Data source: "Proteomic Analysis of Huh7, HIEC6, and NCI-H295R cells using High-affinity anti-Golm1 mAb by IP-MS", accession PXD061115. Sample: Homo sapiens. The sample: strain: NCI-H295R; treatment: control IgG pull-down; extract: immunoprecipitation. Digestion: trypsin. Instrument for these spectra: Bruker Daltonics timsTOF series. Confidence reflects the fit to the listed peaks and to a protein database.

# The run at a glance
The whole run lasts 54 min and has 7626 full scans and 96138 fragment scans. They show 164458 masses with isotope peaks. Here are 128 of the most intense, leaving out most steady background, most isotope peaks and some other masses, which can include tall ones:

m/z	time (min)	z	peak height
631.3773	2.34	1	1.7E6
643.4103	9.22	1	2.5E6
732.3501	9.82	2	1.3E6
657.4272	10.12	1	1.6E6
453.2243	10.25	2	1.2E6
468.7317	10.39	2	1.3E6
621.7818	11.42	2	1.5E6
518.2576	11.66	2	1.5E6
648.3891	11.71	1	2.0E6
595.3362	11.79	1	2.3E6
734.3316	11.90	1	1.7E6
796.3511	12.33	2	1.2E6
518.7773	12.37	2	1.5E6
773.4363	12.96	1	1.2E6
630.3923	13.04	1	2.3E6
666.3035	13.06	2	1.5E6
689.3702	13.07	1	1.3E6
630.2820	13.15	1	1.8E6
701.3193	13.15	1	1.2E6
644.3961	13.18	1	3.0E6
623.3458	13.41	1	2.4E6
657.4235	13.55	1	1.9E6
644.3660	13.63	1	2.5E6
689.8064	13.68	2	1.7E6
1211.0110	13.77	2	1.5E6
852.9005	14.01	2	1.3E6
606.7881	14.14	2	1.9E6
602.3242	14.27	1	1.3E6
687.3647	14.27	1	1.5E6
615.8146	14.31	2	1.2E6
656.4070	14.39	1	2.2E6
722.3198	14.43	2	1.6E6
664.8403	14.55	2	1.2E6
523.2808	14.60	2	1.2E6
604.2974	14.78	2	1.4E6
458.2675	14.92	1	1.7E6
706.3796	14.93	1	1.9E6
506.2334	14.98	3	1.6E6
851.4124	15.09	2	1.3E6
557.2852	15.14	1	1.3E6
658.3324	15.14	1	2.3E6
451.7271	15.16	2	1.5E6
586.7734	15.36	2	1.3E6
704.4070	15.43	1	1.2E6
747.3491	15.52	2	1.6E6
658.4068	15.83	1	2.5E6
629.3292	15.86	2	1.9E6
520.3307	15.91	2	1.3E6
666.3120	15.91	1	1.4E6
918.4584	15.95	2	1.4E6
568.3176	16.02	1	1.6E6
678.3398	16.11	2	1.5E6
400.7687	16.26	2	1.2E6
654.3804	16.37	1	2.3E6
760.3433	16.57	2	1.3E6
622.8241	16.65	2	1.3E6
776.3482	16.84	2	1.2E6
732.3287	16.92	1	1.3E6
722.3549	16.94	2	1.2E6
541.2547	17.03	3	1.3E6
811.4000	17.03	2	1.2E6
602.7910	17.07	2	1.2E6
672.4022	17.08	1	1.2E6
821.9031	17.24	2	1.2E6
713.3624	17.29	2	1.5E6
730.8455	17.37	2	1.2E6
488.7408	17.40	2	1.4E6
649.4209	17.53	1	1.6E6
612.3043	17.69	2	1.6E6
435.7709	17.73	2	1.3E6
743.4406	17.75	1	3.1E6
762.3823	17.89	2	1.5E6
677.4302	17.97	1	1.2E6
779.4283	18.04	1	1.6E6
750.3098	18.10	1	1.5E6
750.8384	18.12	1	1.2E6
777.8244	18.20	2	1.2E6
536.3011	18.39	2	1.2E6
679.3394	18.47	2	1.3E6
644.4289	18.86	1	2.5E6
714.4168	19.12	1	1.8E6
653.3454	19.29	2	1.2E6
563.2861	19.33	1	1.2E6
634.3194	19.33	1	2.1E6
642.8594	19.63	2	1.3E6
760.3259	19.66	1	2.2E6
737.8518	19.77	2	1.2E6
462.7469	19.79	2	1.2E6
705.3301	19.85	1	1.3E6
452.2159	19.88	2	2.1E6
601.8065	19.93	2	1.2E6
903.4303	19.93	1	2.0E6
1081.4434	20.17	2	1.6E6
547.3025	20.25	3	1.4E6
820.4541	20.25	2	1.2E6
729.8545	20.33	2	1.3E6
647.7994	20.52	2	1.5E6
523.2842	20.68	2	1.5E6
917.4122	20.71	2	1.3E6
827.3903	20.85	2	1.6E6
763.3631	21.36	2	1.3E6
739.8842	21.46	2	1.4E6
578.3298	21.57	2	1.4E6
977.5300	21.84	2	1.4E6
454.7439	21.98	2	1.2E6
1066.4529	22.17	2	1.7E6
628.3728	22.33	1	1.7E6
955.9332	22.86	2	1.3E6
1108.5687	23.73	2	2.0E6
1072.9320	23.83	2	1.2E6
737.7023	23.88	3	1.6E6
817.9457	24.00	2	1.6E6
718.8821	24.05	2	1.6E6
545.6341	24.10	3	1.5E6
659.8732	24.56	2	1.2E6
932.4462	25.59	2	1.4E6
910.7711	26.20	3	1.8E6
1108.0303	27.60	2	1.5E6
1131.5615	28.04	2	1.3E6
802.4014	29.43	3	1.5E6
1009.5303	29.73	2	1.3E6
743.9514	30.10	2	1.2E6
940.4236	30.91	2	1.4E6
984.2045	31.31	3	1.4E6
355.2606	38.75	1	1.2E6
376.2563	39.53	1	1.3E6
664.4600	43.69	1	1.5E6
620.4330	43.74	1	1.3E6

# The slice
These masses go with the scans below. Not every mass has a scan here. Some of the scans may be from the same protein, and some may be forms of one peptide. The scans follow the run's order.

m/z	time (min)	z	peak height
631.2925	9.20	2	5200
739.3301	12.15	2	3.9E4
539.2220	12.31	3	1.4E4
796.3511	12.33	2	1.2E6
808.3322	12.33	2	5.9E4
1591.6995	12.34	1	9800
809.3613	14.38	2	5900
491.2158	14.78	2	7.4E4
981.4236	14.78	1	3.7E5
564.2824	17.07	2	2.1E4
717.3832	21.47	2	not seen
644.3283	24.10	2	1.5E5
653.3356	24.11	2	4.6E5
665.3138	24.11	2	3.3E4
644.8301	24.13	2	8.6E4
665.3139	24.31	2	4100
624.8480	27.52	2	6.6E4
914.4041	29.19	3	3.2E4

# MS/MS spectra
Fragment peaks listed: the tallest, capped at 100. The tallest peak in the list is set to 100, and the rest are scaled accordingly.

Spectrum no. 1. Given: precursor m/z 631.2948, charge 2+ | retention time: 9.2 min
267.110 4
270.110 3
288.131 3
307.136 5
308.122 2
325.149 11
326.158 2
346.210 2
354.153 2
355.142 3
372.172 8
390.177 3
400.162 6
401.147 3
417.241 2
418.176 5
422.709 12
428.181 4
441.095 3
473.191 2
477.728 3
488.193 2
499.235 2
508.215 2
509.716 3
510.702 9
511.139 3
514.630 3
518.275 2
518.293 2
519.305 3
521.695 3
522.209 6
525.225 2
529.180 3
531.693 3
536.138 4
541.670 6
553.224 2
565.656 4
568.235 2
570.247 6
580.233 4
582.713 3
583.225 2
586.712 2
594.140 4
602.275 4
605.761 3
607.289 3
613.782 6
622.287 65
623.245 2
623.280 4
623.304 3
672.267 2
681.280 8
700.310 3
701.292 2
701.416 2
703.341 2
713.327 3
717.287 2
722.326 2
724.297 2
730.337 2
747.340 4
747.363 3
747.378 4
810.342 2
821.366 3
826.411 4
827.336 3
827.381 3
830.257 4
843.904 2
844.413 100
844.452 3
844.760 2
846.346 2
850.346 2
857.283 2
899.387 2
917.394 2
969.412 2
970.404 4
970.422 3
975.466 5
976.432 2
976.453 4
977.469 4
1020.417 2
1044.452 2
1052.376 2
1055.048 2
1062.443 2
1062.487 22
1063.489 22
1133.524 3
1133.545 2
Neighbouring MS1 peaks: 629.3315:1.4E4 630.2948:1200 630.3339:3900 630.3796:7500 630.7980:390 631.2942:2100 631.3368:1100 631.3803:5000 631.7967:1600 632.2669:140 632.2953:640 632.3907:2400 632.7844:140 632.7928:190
Fragment annotation: y(3) at 346.210 | y(4) at 417.241 | y(5) at 518.293 | y(7) at 747.363 | y(8) at 844.413 | y(8)(2+) at 422.709 | y(9) at 975.466 | y(10) at 1062.487 | y(11) at 1133.524 | b(4) at 418.176 | y(7)-17 at 730.337 | y(8)-18 at 826.411 | y(8)-17 at 827.381 | b(3)-17 at 270.110 | b(4)-18 at 400.162 | b(4)-17 at 401.147 | b(8)-18 at 827.336 | b(10)-18 at 969.412 | b(10)-17 at 970.404 | precursor-18(2+) at 622.287 | y(10) isotope at 1063.489
Hits:
1. QASMPDNTAAQK - near certain
Source protein: Myosin-9 (MYH9, P35579) (or a close relative)

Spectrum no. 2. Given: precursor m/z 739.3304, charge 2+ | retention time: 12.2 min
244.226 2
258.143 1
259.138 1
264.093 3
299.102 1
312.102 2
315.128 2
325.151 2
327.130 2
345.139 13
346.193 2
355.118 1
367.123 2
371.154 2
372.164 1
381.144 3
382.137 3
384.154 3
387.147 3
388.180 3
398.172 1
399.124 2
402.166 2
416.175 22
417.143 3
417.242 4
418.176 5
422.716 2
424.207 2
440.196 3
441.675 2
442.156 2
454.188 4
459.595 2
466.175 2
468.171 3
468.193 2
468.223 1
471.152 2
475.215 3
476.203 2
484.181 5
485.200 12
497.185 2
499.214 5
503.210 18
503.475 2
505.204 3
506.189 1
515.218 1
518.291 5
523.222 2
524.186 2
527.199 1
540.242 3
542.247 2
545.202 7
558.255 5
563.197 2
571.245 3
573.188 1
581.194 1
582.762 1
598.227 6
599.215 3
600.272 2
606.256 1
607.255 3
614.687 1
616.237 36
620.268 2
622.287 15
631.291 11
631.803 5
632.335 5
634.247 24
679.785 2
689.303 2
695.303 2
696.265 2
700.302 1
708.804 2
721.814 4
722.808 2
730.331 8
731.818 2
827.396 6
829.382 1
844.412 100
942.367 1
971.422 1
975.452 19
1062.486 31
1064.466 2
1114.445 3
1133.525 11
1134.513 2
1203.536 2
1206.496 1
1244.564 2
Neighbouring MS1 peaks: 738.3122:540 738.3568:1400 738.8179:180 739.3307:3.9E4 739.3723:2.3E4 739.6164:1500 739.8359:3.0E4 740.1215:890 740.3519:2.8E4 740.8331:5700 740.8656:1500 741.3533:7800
Compared with scan 1, this peptide measures about 216.07 Da heavier. Shared peaks include that scan's y(4), y(5), y(8), y(8)(2+), y(9), y(10) and y(11). Shifted by that mass: that scan's b(4) to 634.247 (b(6) here).
Fragment annotation: y(4) at 417.242 | y(5) at 518.291 | y(6) at 632.335 | y(8) at 844.412 | y(8)(2+) at 422.716 | y(9) at 975.452 | y(10) at 1062.486 | y(11) at 1133.525 | y(12)(2+) at 631.291 | b(3) at 345.139 | b(4) at 416.175 | b(5) at 503.210 | b(6) at 634.247 | y(2)-17 at 258.143 | y(8)-17 at 827.396 | y(11)-18(2+) at 558.255 | y(12)-17 at 1244.564 | y(12)-18(2+) at 622.287 | b(3)-18 at 327.130 | b(4)-18 at 398.172 | b(5)-18 at 485.200 | b(6)-18 at 616.237 | b(9)-18 at 942.367 | b(11)-18 at 1114.445 | a(4) at 388.180 | a(5) at 475.215 | a(6) at 606.256 | precursor-18(2+) at 730.331 | internal DQA at 315.128 | internal QASM at 418.176 | internal PDNTA at 499.214
Hits:
1. TDQASMPDNTAAQK - near certain
Source protein: Myosin-9 (MYH9, P35579) (or a close relative)

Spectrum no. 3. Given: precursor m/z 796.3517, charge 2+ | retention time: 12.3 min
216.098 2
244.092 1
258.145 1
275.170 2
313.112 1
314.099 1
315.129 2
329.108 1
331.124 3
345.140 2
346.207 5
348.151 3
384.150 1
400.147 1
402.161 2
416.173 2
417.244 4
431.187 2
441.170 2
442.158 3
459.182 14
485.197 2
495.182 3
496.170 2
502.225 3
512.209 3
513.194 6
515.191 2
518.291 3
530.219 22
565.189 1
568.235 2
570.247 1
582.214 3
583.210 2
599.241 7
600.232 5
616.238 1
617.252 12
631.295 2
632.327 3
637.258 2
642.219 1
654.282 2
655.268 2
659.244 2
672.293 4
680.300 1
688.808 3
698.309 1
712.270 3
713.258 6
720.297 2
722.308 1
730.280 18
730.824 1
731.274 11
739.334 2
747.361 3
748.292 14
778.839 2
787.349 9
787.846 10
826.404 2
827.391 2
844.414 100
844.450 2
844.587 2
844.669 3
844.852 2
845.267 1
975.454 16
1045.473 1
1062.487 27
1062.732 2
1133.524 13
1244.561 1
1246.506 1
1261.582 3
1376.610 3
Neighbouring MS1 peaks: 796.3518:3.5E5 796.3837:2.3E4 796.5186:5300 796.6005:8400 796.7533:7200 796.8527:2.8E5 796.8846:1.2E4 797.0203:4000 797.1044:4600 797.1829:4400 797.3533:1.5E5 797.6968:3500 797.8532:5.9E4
Against scan 2, the neutral mass is about 114.04 Da heavier. Recurring here: that scan's y(4), y(5), y(8), y(9), y(10), y(11) and y(12)(2+). Moved by the same mass: that scan's b(3) to 459.182 (b(4) here), b(4) to 530.219 (b(5) here), b(5) to 617.252 (b(6) here), b(6) to 748.292 (b(7) here).
Fragment annotation: y(2) at 275.170 | y(3) at 346.207 | y(4) at 417.244 | y(5) at 518.291 | y(7) at 747.361 | y(8) at 844.414 | y(9) at 975.454 | y(10) at 1062.487 | y(11) at 1133.524 | y(12) at 1261.582 | y(12)(2+) at 631.295 | y(13) at 1376.610 | y(13)(2+) at 688.808 | y(14)(2+) at 739.334 | b(2) at 216.098 | b(3) at 331.124 | b(4) at 459.182 | b(5) at 530.219 | b(6) at 617.252 | b(7) at 748.292 | b(12) at 1246.506 | y(2)-17 at 258.145 | y(8)-18 at 826.404 | y(8)-17 at 827.391 | y(12)-17 at 1244.561 | y(13)-17(2+) at 680.300 | y(14)-17(2+) at 730.824 | b(3)-18 at 313.112 | b(3)-17 at 314.099 | b(4)-18 at 441.170 | b(4)-17 at 442.158 | b(5)-18 at 512.209 | b(5)-17 at 513.194 | b(6)-18 at 599.241 | b(7)-18 at 730.280 | a(4) at 431.187 | a(5) at 502.225 | a(7) at 720.297 | precursor-18(2+) at 787.349 | precursor-17(2+) at 787.846 | internal DQ at 244.092 | internal DQA at 315.129 | internal TDQ at 345.140 | internal DQAS at 402.161 | internal PDNTAA at 570.247
Hits:
1. NTDQASMPDNTAAQK - near certain
Source protein: Myosin-9 (MYH9, P35579) (or a close relative)

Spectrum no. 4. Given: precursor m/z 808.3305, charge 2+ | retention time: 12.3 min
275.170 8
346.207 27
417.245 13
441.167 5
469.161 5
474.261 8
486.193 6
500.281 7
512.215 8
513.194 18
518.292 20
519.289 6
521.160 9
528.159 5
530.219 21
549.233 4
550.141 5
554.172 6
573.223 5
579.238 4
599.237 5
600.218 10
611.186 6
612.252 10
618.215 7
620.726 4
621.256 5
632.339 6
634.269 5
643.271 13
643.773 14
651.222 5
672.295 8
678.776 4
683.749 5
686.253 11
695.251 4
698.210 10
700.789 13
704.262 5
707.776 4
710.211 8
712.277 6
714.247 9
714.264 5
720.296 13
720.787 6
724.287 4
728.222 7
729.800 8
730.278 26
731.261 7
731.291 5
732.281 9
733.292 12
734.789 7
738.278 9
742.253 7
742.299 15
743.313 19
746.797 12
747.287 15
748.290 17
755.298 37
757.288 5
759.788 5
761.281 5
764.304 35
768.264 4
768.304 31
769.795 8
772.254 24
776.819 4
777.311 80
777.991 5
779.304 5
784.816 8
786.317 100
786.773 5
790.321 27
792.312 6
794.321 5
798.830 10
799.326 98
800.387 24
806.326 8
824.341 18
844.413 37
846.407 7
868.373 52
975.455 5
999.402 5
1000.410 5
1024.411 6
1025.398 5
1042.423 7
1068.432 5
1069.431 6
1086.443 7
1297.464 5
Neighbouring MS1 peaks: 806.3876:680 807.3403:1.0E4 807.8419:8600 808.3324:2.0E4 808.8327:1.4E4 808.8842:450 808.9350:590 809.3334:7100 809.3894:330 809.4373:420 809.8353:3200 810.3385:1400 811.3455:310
Against scan 3, the neutral mass is about 23.96 Da heavier. The peaks in common include scan 3's b(5), b(7), y(2), y(3), y(4) and y(5). Shifted by that mass, divided by the ion's charge: that scan's y(8) to 868.373, y(9) to 999.402, y(10) to 1086.443, y(12)(2+) to 643.271, y(13)(2+) to 700.789.
Fragment annotation: y(2) at 275.170 | y(3) at 346.207 | y(4) at 417.245 | y(5) at 518.292 | y(6) at 632.339 | y(8) at 868.373 | y(9) at 999.402 | y(10) at 1086.443 | y(11)(2+) at 579.238 | y(12)(2+) at 643.271 | y(13)(2+) at 700.789 | b(5) at 530.219 | b(7) at 748.290 | y(5)-18 at 500.281 | y(10)-18 at 1068.432 | y(12)-18(2+) at 634.269 | y(14)-18(2+) at 742.299 | b(4)-18 at 441.167 | b(5)-18 at 512.215 | b(5)-17 at 513.194 | b(6)-18 at 599.237 | b(6)-17 at 600.218 | b(7)-18 at 730.278 | b(7)-17 at 731.261 | a(7) at 720.296 | precursor-18(2+) at 799.326 | y(12)(2+) isotope at 643.773 | y(9) isotope at 1000.410 | y(10)-18 isotope at 1069.431
Hits:
1. NTDQASMPDNTAAQK, carrying an aluminium ion in place of three protons (+23.958 Da) at an undetermined site - very likely
Source protein: Myosin-9 (MYH9, P35579) (or a close relative)

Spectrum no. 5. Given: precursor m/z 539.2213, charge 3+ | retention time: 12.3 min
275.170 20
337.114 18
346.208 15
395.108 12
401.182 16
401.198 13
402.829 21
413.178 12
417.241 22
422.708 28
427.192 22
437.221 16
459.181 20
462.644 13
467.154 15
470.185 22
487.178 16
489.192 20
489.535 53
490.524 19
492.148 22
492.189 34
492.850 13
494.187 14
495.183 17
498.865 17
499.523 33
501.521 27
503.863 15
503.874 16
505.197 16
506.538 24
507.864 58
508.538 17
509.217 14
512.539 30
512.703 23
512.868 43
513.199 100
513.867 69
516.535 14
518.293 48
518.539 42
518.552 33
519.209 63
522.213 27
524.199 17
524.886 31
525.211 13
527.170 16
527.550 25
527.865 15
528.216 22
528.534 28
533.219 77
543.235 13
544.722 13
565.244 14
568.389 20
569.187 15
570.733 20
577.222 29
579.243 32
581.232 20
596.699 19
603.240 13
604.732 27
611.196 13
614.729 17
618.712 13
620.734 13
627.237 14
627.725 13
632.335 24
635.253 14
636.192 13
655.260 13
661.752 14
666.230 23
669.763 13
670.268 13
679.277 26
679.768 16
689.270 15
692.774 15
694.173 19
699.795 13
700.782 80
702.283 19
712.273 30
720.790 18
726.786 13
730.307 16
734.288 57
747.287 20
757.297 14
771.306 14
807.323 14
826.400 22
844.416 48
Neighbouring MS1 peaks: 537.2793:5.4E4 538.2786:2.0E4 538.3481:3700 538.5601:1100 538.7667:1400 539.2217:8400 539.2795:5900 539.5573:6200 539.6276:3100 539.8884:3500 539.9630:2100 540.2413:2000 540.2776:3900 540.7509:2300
The same neutral mass as scan 4, in a different charge state and at about the same time. Recurring here: scan 4's y(2), y(3), y(4), y(5), y(6), y(11)(2+) and y(13)(2+).
Fragment annotation: y(2) at 275.170 | y(3) at 346.208 | y(4) at 417.241 | y(5) at 518.293 | y(6) at 632.335 | y(7) at 771.306 | y(11)(2+) at 579.243 | y(13)(2+) at 700.782 | b(4) at 459.181 | y(11)-17(2+) at 570.733 | b(5)-17 at 513.199 | precursor-18(3+) at 533.219
Hits:
1. NTDQASMPDNTAAQK plus an aluminium ion in place of three protons (+23.958 Da), site not determined - very likely
Source protein: Myosin-9 (MYH9, P35579) (or a close relative)

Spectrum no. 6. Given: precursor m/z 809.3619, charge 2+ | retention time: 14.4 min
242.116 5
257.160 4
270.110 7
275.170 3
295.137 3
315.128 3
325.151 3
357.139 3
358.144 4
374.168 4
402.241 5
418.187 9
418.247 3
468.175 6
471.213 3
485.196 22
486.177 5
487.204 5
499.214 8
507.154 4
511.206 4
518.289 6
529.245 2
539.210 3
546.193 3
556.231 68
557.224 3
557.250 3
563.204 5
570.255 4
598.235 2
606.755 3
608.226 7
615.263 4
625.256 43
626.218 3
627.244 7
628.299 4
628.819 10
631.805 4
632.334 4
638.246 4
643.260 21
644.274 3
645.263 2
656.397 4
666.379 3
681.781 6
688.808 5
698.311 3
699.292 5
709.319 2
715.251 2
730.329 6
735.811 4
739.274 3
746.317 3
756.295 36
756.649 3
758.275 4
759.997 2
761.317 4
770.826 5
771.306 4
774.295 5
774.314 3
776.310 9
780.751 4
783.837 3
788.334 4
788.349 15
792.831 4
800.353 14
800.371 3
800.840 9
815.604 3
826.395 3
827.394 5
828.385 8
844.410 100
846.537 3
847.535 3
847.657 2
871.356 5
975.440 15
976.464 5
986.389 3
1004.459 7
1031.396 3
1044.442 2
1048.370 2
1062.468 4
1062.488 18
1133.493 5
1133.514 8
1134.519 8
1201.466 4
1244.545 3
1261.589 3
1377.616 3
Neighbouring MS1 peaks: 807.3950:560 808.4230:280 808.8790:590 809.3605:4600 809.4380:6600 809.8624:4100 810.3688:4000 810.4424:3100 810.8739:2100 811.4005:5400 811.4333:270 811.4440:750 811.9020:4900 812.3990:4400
Relative to scan 3, this peptide measures about 26.02 Da heavier. Shared peaks include that scan's y(2), y(5), y(8), y(9), y(10), y(11), y(12) and y(13)(2+). Shifted by that mass: scan 3's b(2) to 242.116, b(3) to 357.139, b(4) to 485.196, b(5) to 556.231, b(6) to 643.260.
Fragment annotation: y(2) at 275.170 | y(5) at 518.289 | y(6) at 632.334 | y(8) at 844.410 | y(9) at 975.440 | y(10) at 1062.488 | y(11) at 1133.514 | y(12) at 1261.589 | y(13)(2+) at 688.808 | b(2) at 242.116 | b(3) at 357.139 | b(4) at 485.196 | b(5) at 556.231 | b(6) at 643.260 | b(7) at 774.314 | b(8) at 871.356 | b(9) at 986.389 | b(11) at 1201.466 | y(2)-18 at 257.160 | y(7)-17 at 730.329 | y(8)-18 at 826.395 | y(8)-17 at 827.394 | y(12)-17 at 1244.545 | b(4)-17 at 468.175 | b(5)-17 at 539.210 | b(6)-18 at 625.256 | b(7)-18 at 756.295 | precursor-18(2+) at 800.353 | precursor-17(2+) at 800.840 | internal DQA at 315.128 | internal PDNTA at 499.214 | y(11) isotope at 1134.519
Hits:
1. (+26)-NTDQASMPDNTAAQK - very likely
Source protein: Myosin-9 (MYH9, P35579) (or a close relative)

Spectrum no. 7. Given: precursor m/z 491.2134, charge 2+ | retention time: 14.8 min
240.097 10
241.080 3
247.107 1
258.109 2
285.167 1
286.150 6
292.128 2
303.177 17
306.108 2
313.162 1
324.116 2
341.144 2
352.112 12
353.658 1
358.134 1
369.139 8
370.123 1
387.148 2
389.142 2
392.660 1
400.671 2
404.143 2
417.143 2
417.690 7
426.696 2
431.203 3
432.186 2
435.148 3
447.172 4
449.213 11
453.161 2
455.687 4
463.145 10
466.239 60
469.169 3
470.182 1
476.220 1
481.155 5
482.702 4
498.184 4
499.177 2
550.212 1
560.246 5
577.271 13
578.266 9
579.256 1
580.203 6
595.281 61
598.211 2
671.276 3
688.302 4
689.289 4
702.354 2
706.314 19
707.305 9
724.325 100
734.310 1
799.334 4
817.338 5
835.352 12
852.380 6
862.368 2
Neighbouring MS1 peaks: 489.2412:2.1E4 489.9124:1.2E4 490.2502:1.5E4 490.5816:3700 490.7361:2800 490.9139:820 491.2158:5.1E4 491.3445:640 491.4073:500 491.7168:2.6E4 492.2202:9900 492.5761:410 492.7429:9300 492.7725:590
Fragment annotation: y(2) at 303.177 | y(3) at 466.239 | y(4) at 595.281 | y(5) at 724.325 | y(6) at 852.380 | y(6)(2+) at 426.696 | b(2) at 258.109 | b(3) at 387.148 | y(2)-18 at 285.167 | y(2)-17 at 286.150 | y(3)-17 at 449.213 | y(4)-18 at 577.271 | y(5)-18 at 706.314 | y(5)-17 at 707.305 | y(5)-18(2+) at 353.658 | y(6)-17 at 835.352 | y(6)-18(2+) at 417.690 | b(2)-18 at 240.097 | b(2)-17 at 241.080 | b(3)-18 at 369.139 | b(3)-17 at 370.123 | b(4)-18 at 498.184 | precursor-17(2+) at 482.702 | internal YQ at 292.128 | internal QEEY at 550.212
Hits:
1. EQEEYQR - near certain
Source protein: Myosin-9 (MYH9, P35579) (or a close relative)

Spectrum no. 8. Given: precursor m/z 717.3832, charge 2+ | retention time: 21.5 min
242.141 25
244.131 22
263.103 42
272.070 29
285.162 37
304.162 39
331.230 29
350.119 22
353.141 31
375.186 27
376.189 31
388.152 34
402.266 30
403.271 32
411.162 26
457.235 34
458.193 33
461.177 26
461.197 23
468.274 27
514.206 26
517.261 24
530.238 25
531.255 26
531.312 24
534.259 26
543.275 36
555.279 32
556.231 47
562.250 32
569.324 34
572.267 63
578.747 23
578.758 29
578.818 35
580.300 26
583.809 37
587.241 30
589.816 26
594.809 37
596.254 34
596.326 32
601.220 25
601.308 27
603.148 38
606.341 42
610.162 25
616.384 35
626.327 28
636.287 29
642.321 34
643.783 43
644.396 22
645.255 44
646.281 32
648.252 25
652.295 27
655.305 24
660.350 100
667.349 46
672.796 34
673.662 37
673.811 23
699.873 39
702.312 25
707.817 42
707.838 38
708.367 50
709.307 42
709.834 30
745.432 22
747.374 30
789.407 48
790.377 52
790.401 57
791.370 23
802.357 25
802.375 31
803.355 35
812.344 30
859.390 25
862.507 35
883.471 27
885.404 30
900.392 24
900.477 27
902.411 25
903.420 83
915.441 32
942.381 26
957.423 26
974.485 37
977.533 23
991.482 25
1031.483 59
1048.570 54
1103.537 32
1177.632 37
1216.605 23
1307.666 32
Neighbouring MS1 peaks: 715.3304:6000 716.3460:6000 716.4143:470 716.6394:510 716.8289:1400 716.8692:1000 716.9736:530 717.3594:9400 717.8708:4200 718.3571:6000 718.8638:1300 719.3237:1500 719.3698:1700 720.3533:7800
Fragment annotation: y(3) at 331.230 | y(4) at 402.266 | y(5) at 531.312 | y(6) at 644.396 | y(8) at 862.507 | y(9) at 977.533 | y(10) at 1048.570 | b(4) at 457.235 | b(5) at 572.267 | b(7) at 790.377 | b(10) at 1103.537 | b(11) at 1216.605 | y(11)-17(2+) at 580.300 | b(6)-17 at 702.312 | b(10)-18(2+) at 543.275 | precursor-18(2+) at 708.367
Hits:
1. KEQADFALEALAK - toss-up
2. KEQADFAIEALAK - toss-up
Source protein: Myosin-9 (MYH9, P35579) (or a close relative)

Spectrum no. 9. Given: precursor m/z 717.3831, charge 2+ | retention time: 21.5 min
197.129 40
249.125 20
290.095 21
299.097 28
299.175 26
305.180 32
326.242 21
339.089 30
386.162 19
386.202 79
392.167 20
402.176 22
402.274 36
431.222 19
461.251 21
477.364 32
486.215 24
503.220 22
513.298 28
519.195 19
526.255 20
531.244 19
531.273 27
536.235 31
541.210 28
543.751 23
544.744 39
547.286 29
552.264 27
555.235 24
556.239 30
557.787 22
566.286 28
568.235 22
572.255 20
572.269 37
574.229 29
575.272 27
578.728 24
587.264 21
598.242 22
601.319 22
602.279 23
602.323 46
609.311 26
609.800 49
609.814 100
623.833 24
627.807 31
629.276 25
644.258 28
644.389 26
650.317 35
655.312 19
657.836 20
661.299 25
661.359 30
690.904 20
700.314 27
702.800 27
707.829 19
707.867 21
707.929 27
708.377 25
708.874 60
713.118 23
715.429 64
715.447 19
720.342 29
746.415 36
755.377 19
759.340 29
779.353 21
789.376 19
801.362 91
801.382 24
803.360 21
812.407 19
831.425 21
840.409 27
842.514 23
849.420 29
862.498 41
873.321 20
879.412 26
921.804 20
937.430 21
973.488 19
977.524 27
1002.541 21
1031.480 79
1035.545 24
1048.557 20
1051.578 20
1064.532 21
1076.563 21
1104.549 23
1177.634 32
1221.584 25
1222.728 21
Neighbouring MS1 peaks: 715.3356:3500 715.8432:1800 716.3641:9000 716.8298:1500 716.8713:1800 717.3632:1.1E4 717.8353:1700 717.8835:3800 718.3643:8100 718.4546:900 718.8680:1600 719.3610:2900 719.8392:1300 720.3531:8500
Fragment annotation: y(4) at 402.274 | y(6) at 644.389 | y(7) at 715.429 | y(8) at 862.498 | y(9) at 977.524 | y(10) at 1048.557 | b(3) at 386.202 | b(5) at 572.269 | b(10)(2+) at 552.264 | y(5)-18 at 513.298 | b(5)-17 at 555.235 | b(10)-17(2+) at 543.751 | precursor-18(2+) at 708.377 | precursor-17(2+) at 708.874
Hits:
1. KEQADFALEALAK - toss-up
2. KEQADFAIEALAK - toss-up
Source protein: Myosin-9 (MYH9, P35579) (or a close relative)

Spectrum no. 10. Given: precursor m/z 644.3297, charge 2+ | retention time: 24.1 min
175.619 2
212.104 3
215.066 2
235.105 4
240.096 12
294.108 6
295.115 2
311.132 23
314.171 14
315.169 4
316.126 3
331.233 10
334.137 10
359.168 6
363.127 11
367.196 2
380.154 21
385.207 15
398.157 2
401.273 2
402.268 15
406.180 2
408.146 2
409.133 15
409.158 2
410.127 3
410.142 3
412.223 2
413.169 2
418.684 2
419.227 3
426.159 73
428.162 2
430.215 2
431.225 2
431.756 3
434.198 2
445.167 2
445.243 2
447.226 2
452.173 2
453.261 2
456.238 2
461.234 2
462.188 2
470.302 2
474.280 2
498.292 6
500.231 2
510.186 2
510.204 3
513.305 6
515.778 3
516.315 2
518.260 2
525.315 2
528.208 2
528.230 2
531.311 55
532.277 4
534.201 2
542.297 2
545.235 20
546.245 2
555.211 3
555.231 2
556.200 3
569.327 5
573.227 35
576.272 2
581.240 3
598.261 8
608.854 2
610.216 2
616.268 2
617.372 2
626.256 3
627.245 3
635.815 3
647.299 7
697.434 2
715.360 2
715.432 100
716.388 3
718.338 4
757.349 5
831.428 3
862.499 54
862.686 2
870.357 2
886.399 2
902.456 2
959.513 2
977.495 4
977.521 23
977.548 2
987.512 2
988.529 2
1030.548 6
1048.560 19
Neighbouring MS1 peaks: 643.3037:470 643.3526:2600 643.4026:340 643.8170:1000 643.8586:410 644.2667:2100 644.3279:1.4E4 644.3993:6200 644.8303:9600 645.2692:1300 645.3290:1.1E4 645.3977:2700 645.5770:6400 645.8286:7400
Fragment annotation: y(3) at 331.233 | y(4) at 402.268 | y(5) at 531.311 | y(7) at 715.432 | y(8) at 862.499 | y(8)(2+) at 431.756 | y(9) at 977.521 | y(10) at 1048.560 | b(2) at 240.096 | b(3) at 311.132 | b(4) at 426.159 | b(5) at 573.227 | b(7) at 757.349 | b(8) at 886.399 | y(5)-18 at 513.305 | y(9)-18 at 959.513 | y(10)-18 at 1030.548 | y(10)-18(2+) at 515.778 | b(3)-17 at 294.108 | b(4)-18 at 408.146 | b(4)-17 at 409.133 | b(5)-18 at 555.211 | b(5)-17 at 556.200 | b(6)-18 at 626.256 | b(6)-17 at 627.245 | a(2) at 212.104 | a(5) at 545.235 | precursor-17(2+) at 635.815 | internal ALE at 314.171 | internal ADF at 334.137 | internal ALEA at 385.207 | internal FALE at 461.234
Hits:
1. E(-h2o)QADFALEALAK - toss-up
2. E(-h2o)QADFAIEALAK - toss-up
Source protein: Myosin-9 (MYH9, P35579) (or a close relative)

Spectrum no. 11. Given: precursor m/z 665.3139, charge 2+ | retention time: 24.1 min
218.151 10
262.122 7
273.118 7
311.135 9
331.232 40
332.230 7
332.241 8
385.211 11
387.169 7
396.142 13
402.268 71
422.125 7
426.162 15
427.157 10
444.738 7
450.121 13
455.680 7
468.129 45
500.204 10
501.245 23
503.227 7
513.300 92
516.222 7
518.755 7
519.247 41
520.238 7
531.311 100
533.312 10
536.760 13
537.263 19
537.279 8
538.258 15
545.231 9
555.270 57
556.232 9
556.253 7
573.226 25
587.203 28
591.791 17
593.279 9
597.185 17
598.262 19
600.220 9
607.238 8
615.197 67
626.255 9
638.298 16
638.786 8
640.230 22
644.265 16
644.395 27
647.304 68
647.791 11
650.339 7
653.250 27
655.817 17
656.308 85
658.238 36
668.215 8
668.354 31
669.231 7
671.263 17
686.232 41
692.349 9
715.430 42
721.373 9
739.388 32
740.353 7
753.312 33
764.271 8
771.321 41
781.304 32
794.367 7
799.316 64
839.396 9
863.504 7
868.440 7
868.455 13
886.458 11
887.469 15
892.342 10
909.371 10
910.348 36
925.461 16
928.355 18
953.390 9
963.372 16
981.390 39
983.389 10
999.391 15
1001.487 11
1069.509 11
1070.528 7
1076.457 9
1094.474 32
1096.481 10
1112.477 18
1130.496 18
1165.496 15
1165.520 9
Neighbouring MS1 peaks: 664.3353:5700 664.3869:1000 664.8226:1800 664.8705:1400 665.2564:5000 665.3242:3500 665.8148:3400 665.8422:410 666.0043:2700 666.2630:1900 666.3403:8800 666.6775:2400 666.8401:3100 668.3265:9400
Fragment annotation: y(2) at 218.151 | y(3) at 331.232 | y(4) at 402.268 | y(5) at 531.311 | y(6) at 644.395 | y(7) at 715.430 | y(9) at 1001.487 | y(9)(2+) at 501.245 | y(10)(2+) at 536.760 | b(4) at 468.129 | b(5) at 615.197 | b(6) at 686.232 | b(7) at 799.316 | b(8) at 928.355 | b(9) at 999.391 | b(10) at 1112.477 | y(5)-18 at 513.300 | y(11)-18(2+) at 591.791 | b(3)-18 at 311.135 | b(4)-18 at 450.121 | b(5)-18 at 597.185 | b(6)-18 at 668.215 | b(7)-18 at 781.304 | b(8)-18 at 910.348 | b(9)-18 at 981.390 | b(10)-18 at 1094.474 | b(11)-18 at 1165.496 | a(5) at 587.203 | a(6) at 658.238 | a(7) at 771.321 | precursor-18(2+) at 656.308
Hits:
1. EQADFALEALAK with an aluminium ion in place of three protons (+23.958 Da) (unlocalised) - toss-up
2. EQADFAIEALAK plus an aluminium ion in place of three protons (+23.958 Da), site not determined - toss-up
Source protein: Myosin-9 (MYH9, P35579) (or a close relative)

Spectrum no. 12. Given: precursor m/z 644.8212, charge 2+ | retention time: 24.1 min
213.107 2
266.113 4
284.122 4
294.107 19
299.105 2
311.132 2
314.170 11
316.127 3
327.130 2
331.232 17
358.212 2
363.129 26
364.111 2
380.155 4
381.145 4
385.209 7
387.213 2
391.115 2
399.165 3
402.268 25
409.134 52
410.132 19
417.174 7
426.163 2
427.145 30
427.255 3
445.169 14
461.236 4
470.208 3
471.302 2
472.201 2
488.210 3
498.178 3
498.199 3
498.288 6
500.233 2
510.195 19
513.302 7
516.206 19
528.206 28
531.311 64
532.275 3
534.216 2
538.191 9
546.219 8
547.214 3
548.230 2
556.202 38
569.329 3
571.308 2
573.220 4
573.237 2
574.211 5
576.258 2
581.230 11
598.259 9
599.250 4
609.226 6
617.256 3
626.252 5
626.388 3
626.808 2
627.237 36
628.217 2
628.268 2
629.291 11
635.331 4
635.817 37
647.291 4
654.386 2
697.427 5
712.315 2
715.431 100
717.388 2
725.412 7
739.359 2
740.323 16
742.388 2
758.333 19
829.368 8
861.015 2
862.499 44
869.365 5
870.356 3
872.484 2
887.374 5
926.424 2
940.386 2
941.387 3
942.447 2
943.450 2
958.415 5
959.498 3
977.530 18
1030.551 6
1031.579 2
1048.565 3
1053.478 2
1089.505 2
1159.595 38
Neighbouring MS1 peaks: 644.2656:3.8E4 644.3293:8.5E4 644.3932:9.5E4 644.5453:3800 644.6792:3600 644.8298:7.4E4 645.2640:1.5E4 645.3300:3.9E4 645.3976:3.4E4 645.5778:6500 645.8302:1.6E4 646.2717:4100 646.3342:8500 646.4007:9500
Fragment annotation: y(3) at 331.232 | y(4) at 402.268 | y(5) at 531.311 | y(7) at 715.431 | y(8) at 862.499 | y(9) at 977.530 | y(10) at 1048.565 | y(11) at 1159.595 | b(4) at 427.145 | b(5) at 574.211 | b(7) at 758.333 | b(8) at 887.374 | b(9) at 958.415 | y(5)-18 at 513.302 | y(6)-18 at 626.388 | y(7)-18 at 697.427 | y(10)-18 at 1030.551 | b(3)-18 at 294.107 | b(4)-18 at 409.134 | b(5)-18 at 556.202 | b(6)-18 at 627.237 | b(6)-17 at 628.217 | b(7)-18 at 740.323 | b(8)-18 at 869.365 | b(8)-17 at 870.356 | b(9)-17 at 941.387 | b(10)-18 at 1053.478 | a(3) at 284.122 | a(5) at 546.219 | precursor-18(2+) at 635.817 | internal ALE at 314.170 | internal ALEA at 385.209 | internal LEAL at 427.255 | internal Q(-nh3)ADF at 445.169 | internal FALE at 461.236
Hits:
1. EQ(-nh3)ADFALEALAK - long shot
2. EQ(-nh3)ADFAIEALAK - long shot
Source protein: Myosin-9 (MYH9, P35579) (or a close relative), if the peptide is right

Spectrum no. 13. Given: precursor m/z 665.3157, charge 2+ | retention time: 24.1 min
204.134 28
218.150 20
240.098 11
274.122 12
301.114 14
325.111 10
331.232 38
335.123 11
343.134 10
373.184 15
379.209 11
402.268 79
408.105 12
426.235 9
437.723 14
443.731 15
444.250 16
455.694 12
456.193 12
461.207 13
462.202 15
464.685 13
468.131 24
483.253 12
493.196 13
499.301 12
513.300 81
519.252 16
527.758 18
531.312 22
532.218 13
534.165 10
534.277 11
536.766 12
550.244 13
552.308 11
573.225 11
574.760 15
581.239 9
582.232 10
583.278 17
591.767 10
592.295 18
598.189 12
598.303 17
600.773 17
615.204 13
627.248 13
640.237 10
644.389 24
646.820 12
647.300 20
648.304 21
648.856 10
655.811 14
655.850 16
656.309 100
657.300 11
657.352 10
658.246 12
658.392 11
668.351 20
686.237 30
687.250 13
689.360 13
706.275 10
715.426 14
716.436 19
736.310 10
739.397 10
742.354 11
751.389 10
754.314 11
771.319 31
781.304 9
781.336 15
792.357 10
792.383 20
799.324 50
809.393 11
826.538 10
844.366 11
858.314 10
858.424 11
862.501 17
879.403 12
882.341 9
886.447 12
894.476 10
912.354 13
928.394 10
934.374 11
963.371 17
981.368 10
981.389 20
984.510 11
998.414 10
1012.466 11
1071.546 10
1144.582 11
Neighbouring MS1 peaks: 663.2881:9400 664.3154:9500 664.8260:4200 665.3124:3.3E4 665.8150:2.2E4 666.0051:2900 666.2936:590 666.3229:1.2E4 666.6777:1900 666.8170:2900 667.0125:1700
Fragment annotation: y(2) at 218.150 | y(3) at 331.232 | y(4) at 402.268 | y(5) at 531.312 | y(6) at 644.389 | y(7) at 715.426 | y(8) at 862.501 | b(4) at 468.131 | b(5) at 615.204 | b(6) at 686.237 | b(7) at 799.324 | y(5)-18 at 513.300 | b(7)-18 at 781.304 | b(9)-18 at 981.389 | a(3) at 325.111 | a(7) at 771.319 | precursor-18(2+) at 656.309
Hits:
1. EQADFALEALAK, carrying an aluminium ion in place of three protons (+23.958 Da) at an undetermined site - toss-up
2. EQADFAIEALAK with an aluminium ion in place of three protons (+23.958 Da); the site is not settled - toss-up
Source protein: Myosin-9 (MYH9, P35579) (or a close relative)

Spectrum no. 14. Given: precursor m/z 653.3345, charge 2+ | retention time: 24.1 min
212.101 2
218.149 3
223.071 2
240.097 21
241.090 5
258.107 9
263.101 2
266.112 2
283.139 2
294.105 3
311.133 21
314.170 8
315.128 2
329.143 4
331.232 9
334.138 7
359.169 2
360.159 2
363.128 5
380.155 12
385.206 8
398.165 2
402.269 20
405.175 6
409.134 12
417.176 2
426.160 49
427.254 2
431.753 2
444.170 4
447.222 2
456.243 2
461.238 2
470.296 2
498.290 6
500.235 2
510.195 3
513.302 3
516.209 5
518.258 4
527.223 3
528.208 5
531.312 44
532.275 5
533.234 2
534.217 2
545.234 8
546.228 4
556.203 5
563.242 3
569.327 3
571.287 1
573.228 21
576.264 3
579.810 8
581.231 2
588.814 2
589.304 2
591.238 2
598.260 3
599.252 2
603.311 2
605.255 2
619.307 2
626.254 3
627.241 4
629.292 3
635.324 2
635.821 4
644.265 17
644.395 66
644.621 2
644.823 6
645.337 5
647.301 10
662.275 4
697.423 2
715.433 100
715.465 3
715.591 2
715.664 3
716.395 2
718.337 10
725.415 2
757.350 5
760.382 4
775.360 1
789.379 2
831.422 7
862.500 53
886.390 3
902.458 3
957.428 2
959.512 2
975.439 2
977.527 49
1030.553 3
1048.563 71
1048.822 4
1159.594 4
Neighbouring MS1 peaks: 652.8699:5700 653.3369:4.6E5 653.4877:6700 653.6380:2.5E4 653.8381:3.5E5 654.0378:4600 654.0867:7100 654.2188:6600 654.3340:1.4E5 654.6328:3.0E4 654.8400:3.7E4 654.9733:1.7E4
Fragment annotation: y(2) at 218.149 | y(3) at 331.232 | y(4) at 402.269 | y(5) at 531.312 | y(6) at 644.395 | y(7) at 715.433 | y(8) at 862.500 | y(8)(2+) at 431.753 | y(9) at 977.527 | y(10) at 1048.563 | y(11)(2+) at 588.814 | b(2) at 258.107 | b(3) at 329.143 | b(4) at 444.170 | b(5) at 591.238 | b(6) at 662.275 | b(7) at 775.360 | b(9) at 975.439 | y(5)-18 at 513.302 | y(7)-18 at 697.423 | y(9)-18 at 959.512 | y(10)-18 at 1030.553 | y(11)-17 at 1159.594 | y(11)-18(2+) at 579.810 | b(2)-18 at 240.097 | b(3)-18 at 311.133 | b(4)-18 at 426.160 | b(5)-18 at 573.228 | b(6)-18 at 644.265 | b(7)-18 at 757.350 | b(8)-18 at 886.390 | b(9)-18 at 957.428 | a(5) at 563.242 | precursor-17(2+) at 644.823 | internal DF at 263.101 | internal ALE at 314.170 | internal QAD at 315.128 | internal ADF at 334.138 | internal ALEA at 385.206 | internal ADFA at 405.175 | internal LEAL at 427.254 | internal DFAL at 447.222 | internal FALE at 461.238
Hits:
1. EQADFALEALAK - toss-up
2. EQADFAIEALAK - toss-up
Source protein: Myosin-9 (MYH9, P35579) (or a close relative)

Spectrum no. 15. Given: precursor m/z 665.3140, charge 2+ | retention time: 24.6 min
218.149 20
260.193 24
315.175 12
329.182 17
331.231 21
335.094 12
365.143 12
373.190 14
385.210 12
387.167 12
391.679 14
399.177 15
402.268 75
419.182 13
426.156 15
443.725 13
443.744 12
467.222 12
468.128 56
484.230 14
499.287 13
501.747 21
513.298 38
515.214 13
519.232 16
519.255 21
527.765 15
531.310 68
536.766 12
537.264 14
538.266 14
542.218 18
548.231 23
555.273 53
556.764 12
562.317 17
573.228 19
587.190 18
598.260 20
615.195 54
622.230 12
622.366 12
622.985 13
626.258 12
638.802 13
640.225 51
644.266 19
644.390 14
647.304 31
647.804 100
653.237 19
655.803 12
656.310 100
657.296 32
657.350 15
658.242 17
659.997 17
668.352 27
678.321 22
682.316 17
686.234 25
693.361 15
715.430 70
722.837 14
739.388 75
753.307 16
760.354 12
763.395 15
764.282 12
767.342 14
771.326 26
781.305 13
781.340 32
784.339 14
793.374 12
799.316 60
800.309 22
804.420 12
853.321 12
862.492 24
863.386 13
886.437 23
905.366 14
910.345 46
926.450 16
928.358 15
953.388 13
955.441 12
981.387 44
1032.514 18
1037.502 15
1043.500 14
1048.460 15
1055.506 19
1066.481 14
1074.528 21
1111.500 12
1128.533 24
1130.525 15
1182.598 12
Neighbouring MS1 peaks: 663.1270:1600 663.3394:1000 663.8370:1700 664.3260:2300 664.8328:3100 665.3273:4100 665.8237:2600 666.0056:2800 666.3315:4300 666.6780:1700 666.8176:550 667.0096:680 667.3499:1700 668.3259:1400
Fragment annotation: y(2) at 218.149 | y(3) at 331.231 | y(4) at 402.268 | y(5) at 531.310 | y(6) at 644.390 | y(7) at 715.430 | y(8) at 862.492 | b(4) at 468.128 | b(5) at 615.195 | b(6) at 686.234 | b(7) at 799.316 | b(8) at 928.358 | y(5)-18 at 513.298 | b(3)-18 at 335.094 | b(7)-18 at 781.305 | b(8)-18 at 910.345 | b(9)-18 at 981.387 | precursor-18(2+) at 656.310
Hits:
1. EQADFALEALAK plus an aluminium ion in place of three protons (+23.958 Da), site not determined - toss-up
2. EQADFAIEALAK and an aluminium ion in place of three protons (+23.958 Da), position not fixed by the fragments - toss-up
Source protein: Myosin-9 (MYH9, P35579) (or a close relative)

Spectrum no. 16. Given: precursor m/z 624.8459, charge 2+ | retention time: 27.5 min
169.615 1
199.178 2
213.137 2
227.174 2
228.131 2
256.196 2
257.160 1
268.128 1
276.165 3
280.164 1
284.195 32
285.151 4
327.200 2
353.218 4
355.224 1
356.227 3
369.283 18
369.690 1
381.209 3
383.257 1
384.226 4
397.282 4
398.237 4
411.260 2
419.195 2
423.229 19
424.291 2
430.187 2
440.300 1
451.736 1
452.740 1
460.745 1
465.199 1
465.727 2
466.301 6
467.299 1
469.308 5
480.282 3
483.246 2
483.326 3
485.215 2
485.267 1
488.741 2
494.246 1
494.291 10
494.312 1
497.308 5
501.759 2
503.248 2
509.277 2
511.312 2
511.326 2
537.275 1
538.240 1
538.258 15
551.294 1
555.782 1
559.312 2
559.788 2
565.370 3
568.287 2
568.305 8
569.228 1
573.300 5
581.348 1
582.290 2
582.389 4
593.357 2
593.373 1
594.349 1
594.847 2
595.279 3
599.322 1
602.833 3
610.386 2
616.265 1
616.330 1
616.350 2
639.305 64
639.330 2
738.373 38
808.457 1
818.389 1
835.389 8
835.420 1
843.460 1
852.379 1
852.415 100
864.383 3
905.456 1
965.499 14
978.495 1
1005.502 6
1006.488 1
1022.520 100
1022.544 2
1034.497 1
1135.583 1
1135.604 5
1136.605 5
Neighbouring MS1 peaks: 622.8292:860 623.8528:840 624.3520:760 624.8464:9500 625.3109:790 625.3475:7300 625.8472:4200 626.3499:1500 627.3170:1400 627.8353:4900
Fragment annotation: y(2) at 276.165 | y(3) at 423.229 | y(4) at 538.258 | y(5) at 639.305 | y(6) at 738.373 | y(6)(2+) at 369.690 | y(7) at 852.415 | y(8) at 965.499 | y(9) at 1022.520 | y(10) at 1135.604 | y(10)(2+) at 568.305 | b(2) at 227.174 | b(3) at 284.195 | b(4) at 397.282 | b(6) at 610.386 | y(7)-17 at 835.389 | y(9)-17 at 1005.502 | y(9)-17(2+) at 503.248 | y(10)-17(2+) at 559.788 | b(5)-17 at 494.291 | b(6)-17 at 593.357 | b(8)-18 at 808.457 | a(2) at 199.178 | a(4) at 369.283 | a(6) at 582.389 | precursor-17(2+) at 616.330 | internal IN at 228.131 | internal GIN at 285.151 | internal INV at 327.200 | internal LGIN at 398.237 | y(10) isotope at 1136.605
Hits:
1. LLGINVTDFTR - near certain
Source protein: Myosin-9 (MYH9, P35579)

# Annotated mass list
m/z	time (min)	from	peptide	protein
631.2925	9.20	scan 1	QASMPDNTAAQK	MYH9 (or a close relative)
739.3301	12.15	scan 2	TDQASMPDNTAAQK	MYH9 (or a close relative)
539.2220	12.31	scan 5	NTDQASMPDNTAAQK + an aluminium ion in place of three protons (+23.958 Da) (site open)	MYH9 (or a close relative)
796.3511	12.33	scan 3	NTDQASMPDNTAAQK	MYH9 (or a close relative)
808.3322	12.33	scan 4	NTDQASMPDNTAAQK plus an aluminium ion in place of three protons (+23.958 Da), site not determined	MYH9 (or a close relative)
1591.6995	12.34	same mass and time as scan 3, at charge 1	NTDQASMPDNTAAQK	MYH9 (or a close relative)
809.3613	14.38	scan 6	(+26)-NTDQASMPDNTAAQK	MYH9 (or a close relative)
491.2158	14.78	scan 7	EQEEYQR	MYH9 (or a close relative)
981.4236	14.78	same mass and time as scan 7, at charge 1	EQEEYQR	MYH9 (or a close relative)
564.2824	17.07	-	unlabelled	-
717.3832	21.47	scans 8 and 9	KEQADFALEALAK (I or L uncertain)	MYH9 (or a close relative)
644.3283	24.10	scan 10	E(-h2o)QADFALEALAK (I or L uncertain)	MYH9 (or a close relative)
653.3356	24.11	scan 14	EQADFALEALAK (I or L uncertain)	MYH9 (or a close relative)
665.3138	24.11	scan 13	EQADFALEALAK and an aluminium ion in place of three protons (+23.958 Da), position not fixed by the fragments (I or L uncertain)	MYH9 (or a close relative)
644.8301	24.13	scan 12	EQ(-nh3)ADFALEALAK (only a guess)	MYH9 (or a close relative), if the peptide is right
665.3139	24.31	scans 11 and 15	EQADFALEALAK with an aluminium ion in place of three protons (+23.958 Da); the site is not settled (I or L uncertain)	MYH9 (or a close relative)
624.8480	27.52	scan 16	LLGINVTDFTR	MYH9
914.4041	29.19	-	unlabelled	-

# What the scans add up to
- Scans 1, 2, 3, 4, 5, 6, 7, 8, 9, 10, 11, 13, 14, 15 and 16: 7 peptides of Myosin-9 (MYH9, P35579). These scans cover residues 359-373, 377-387, 407-419 and 488-494 of its 1960 residues. 6 of the peptides could also come from a close relative. Scan 12 may belong here too.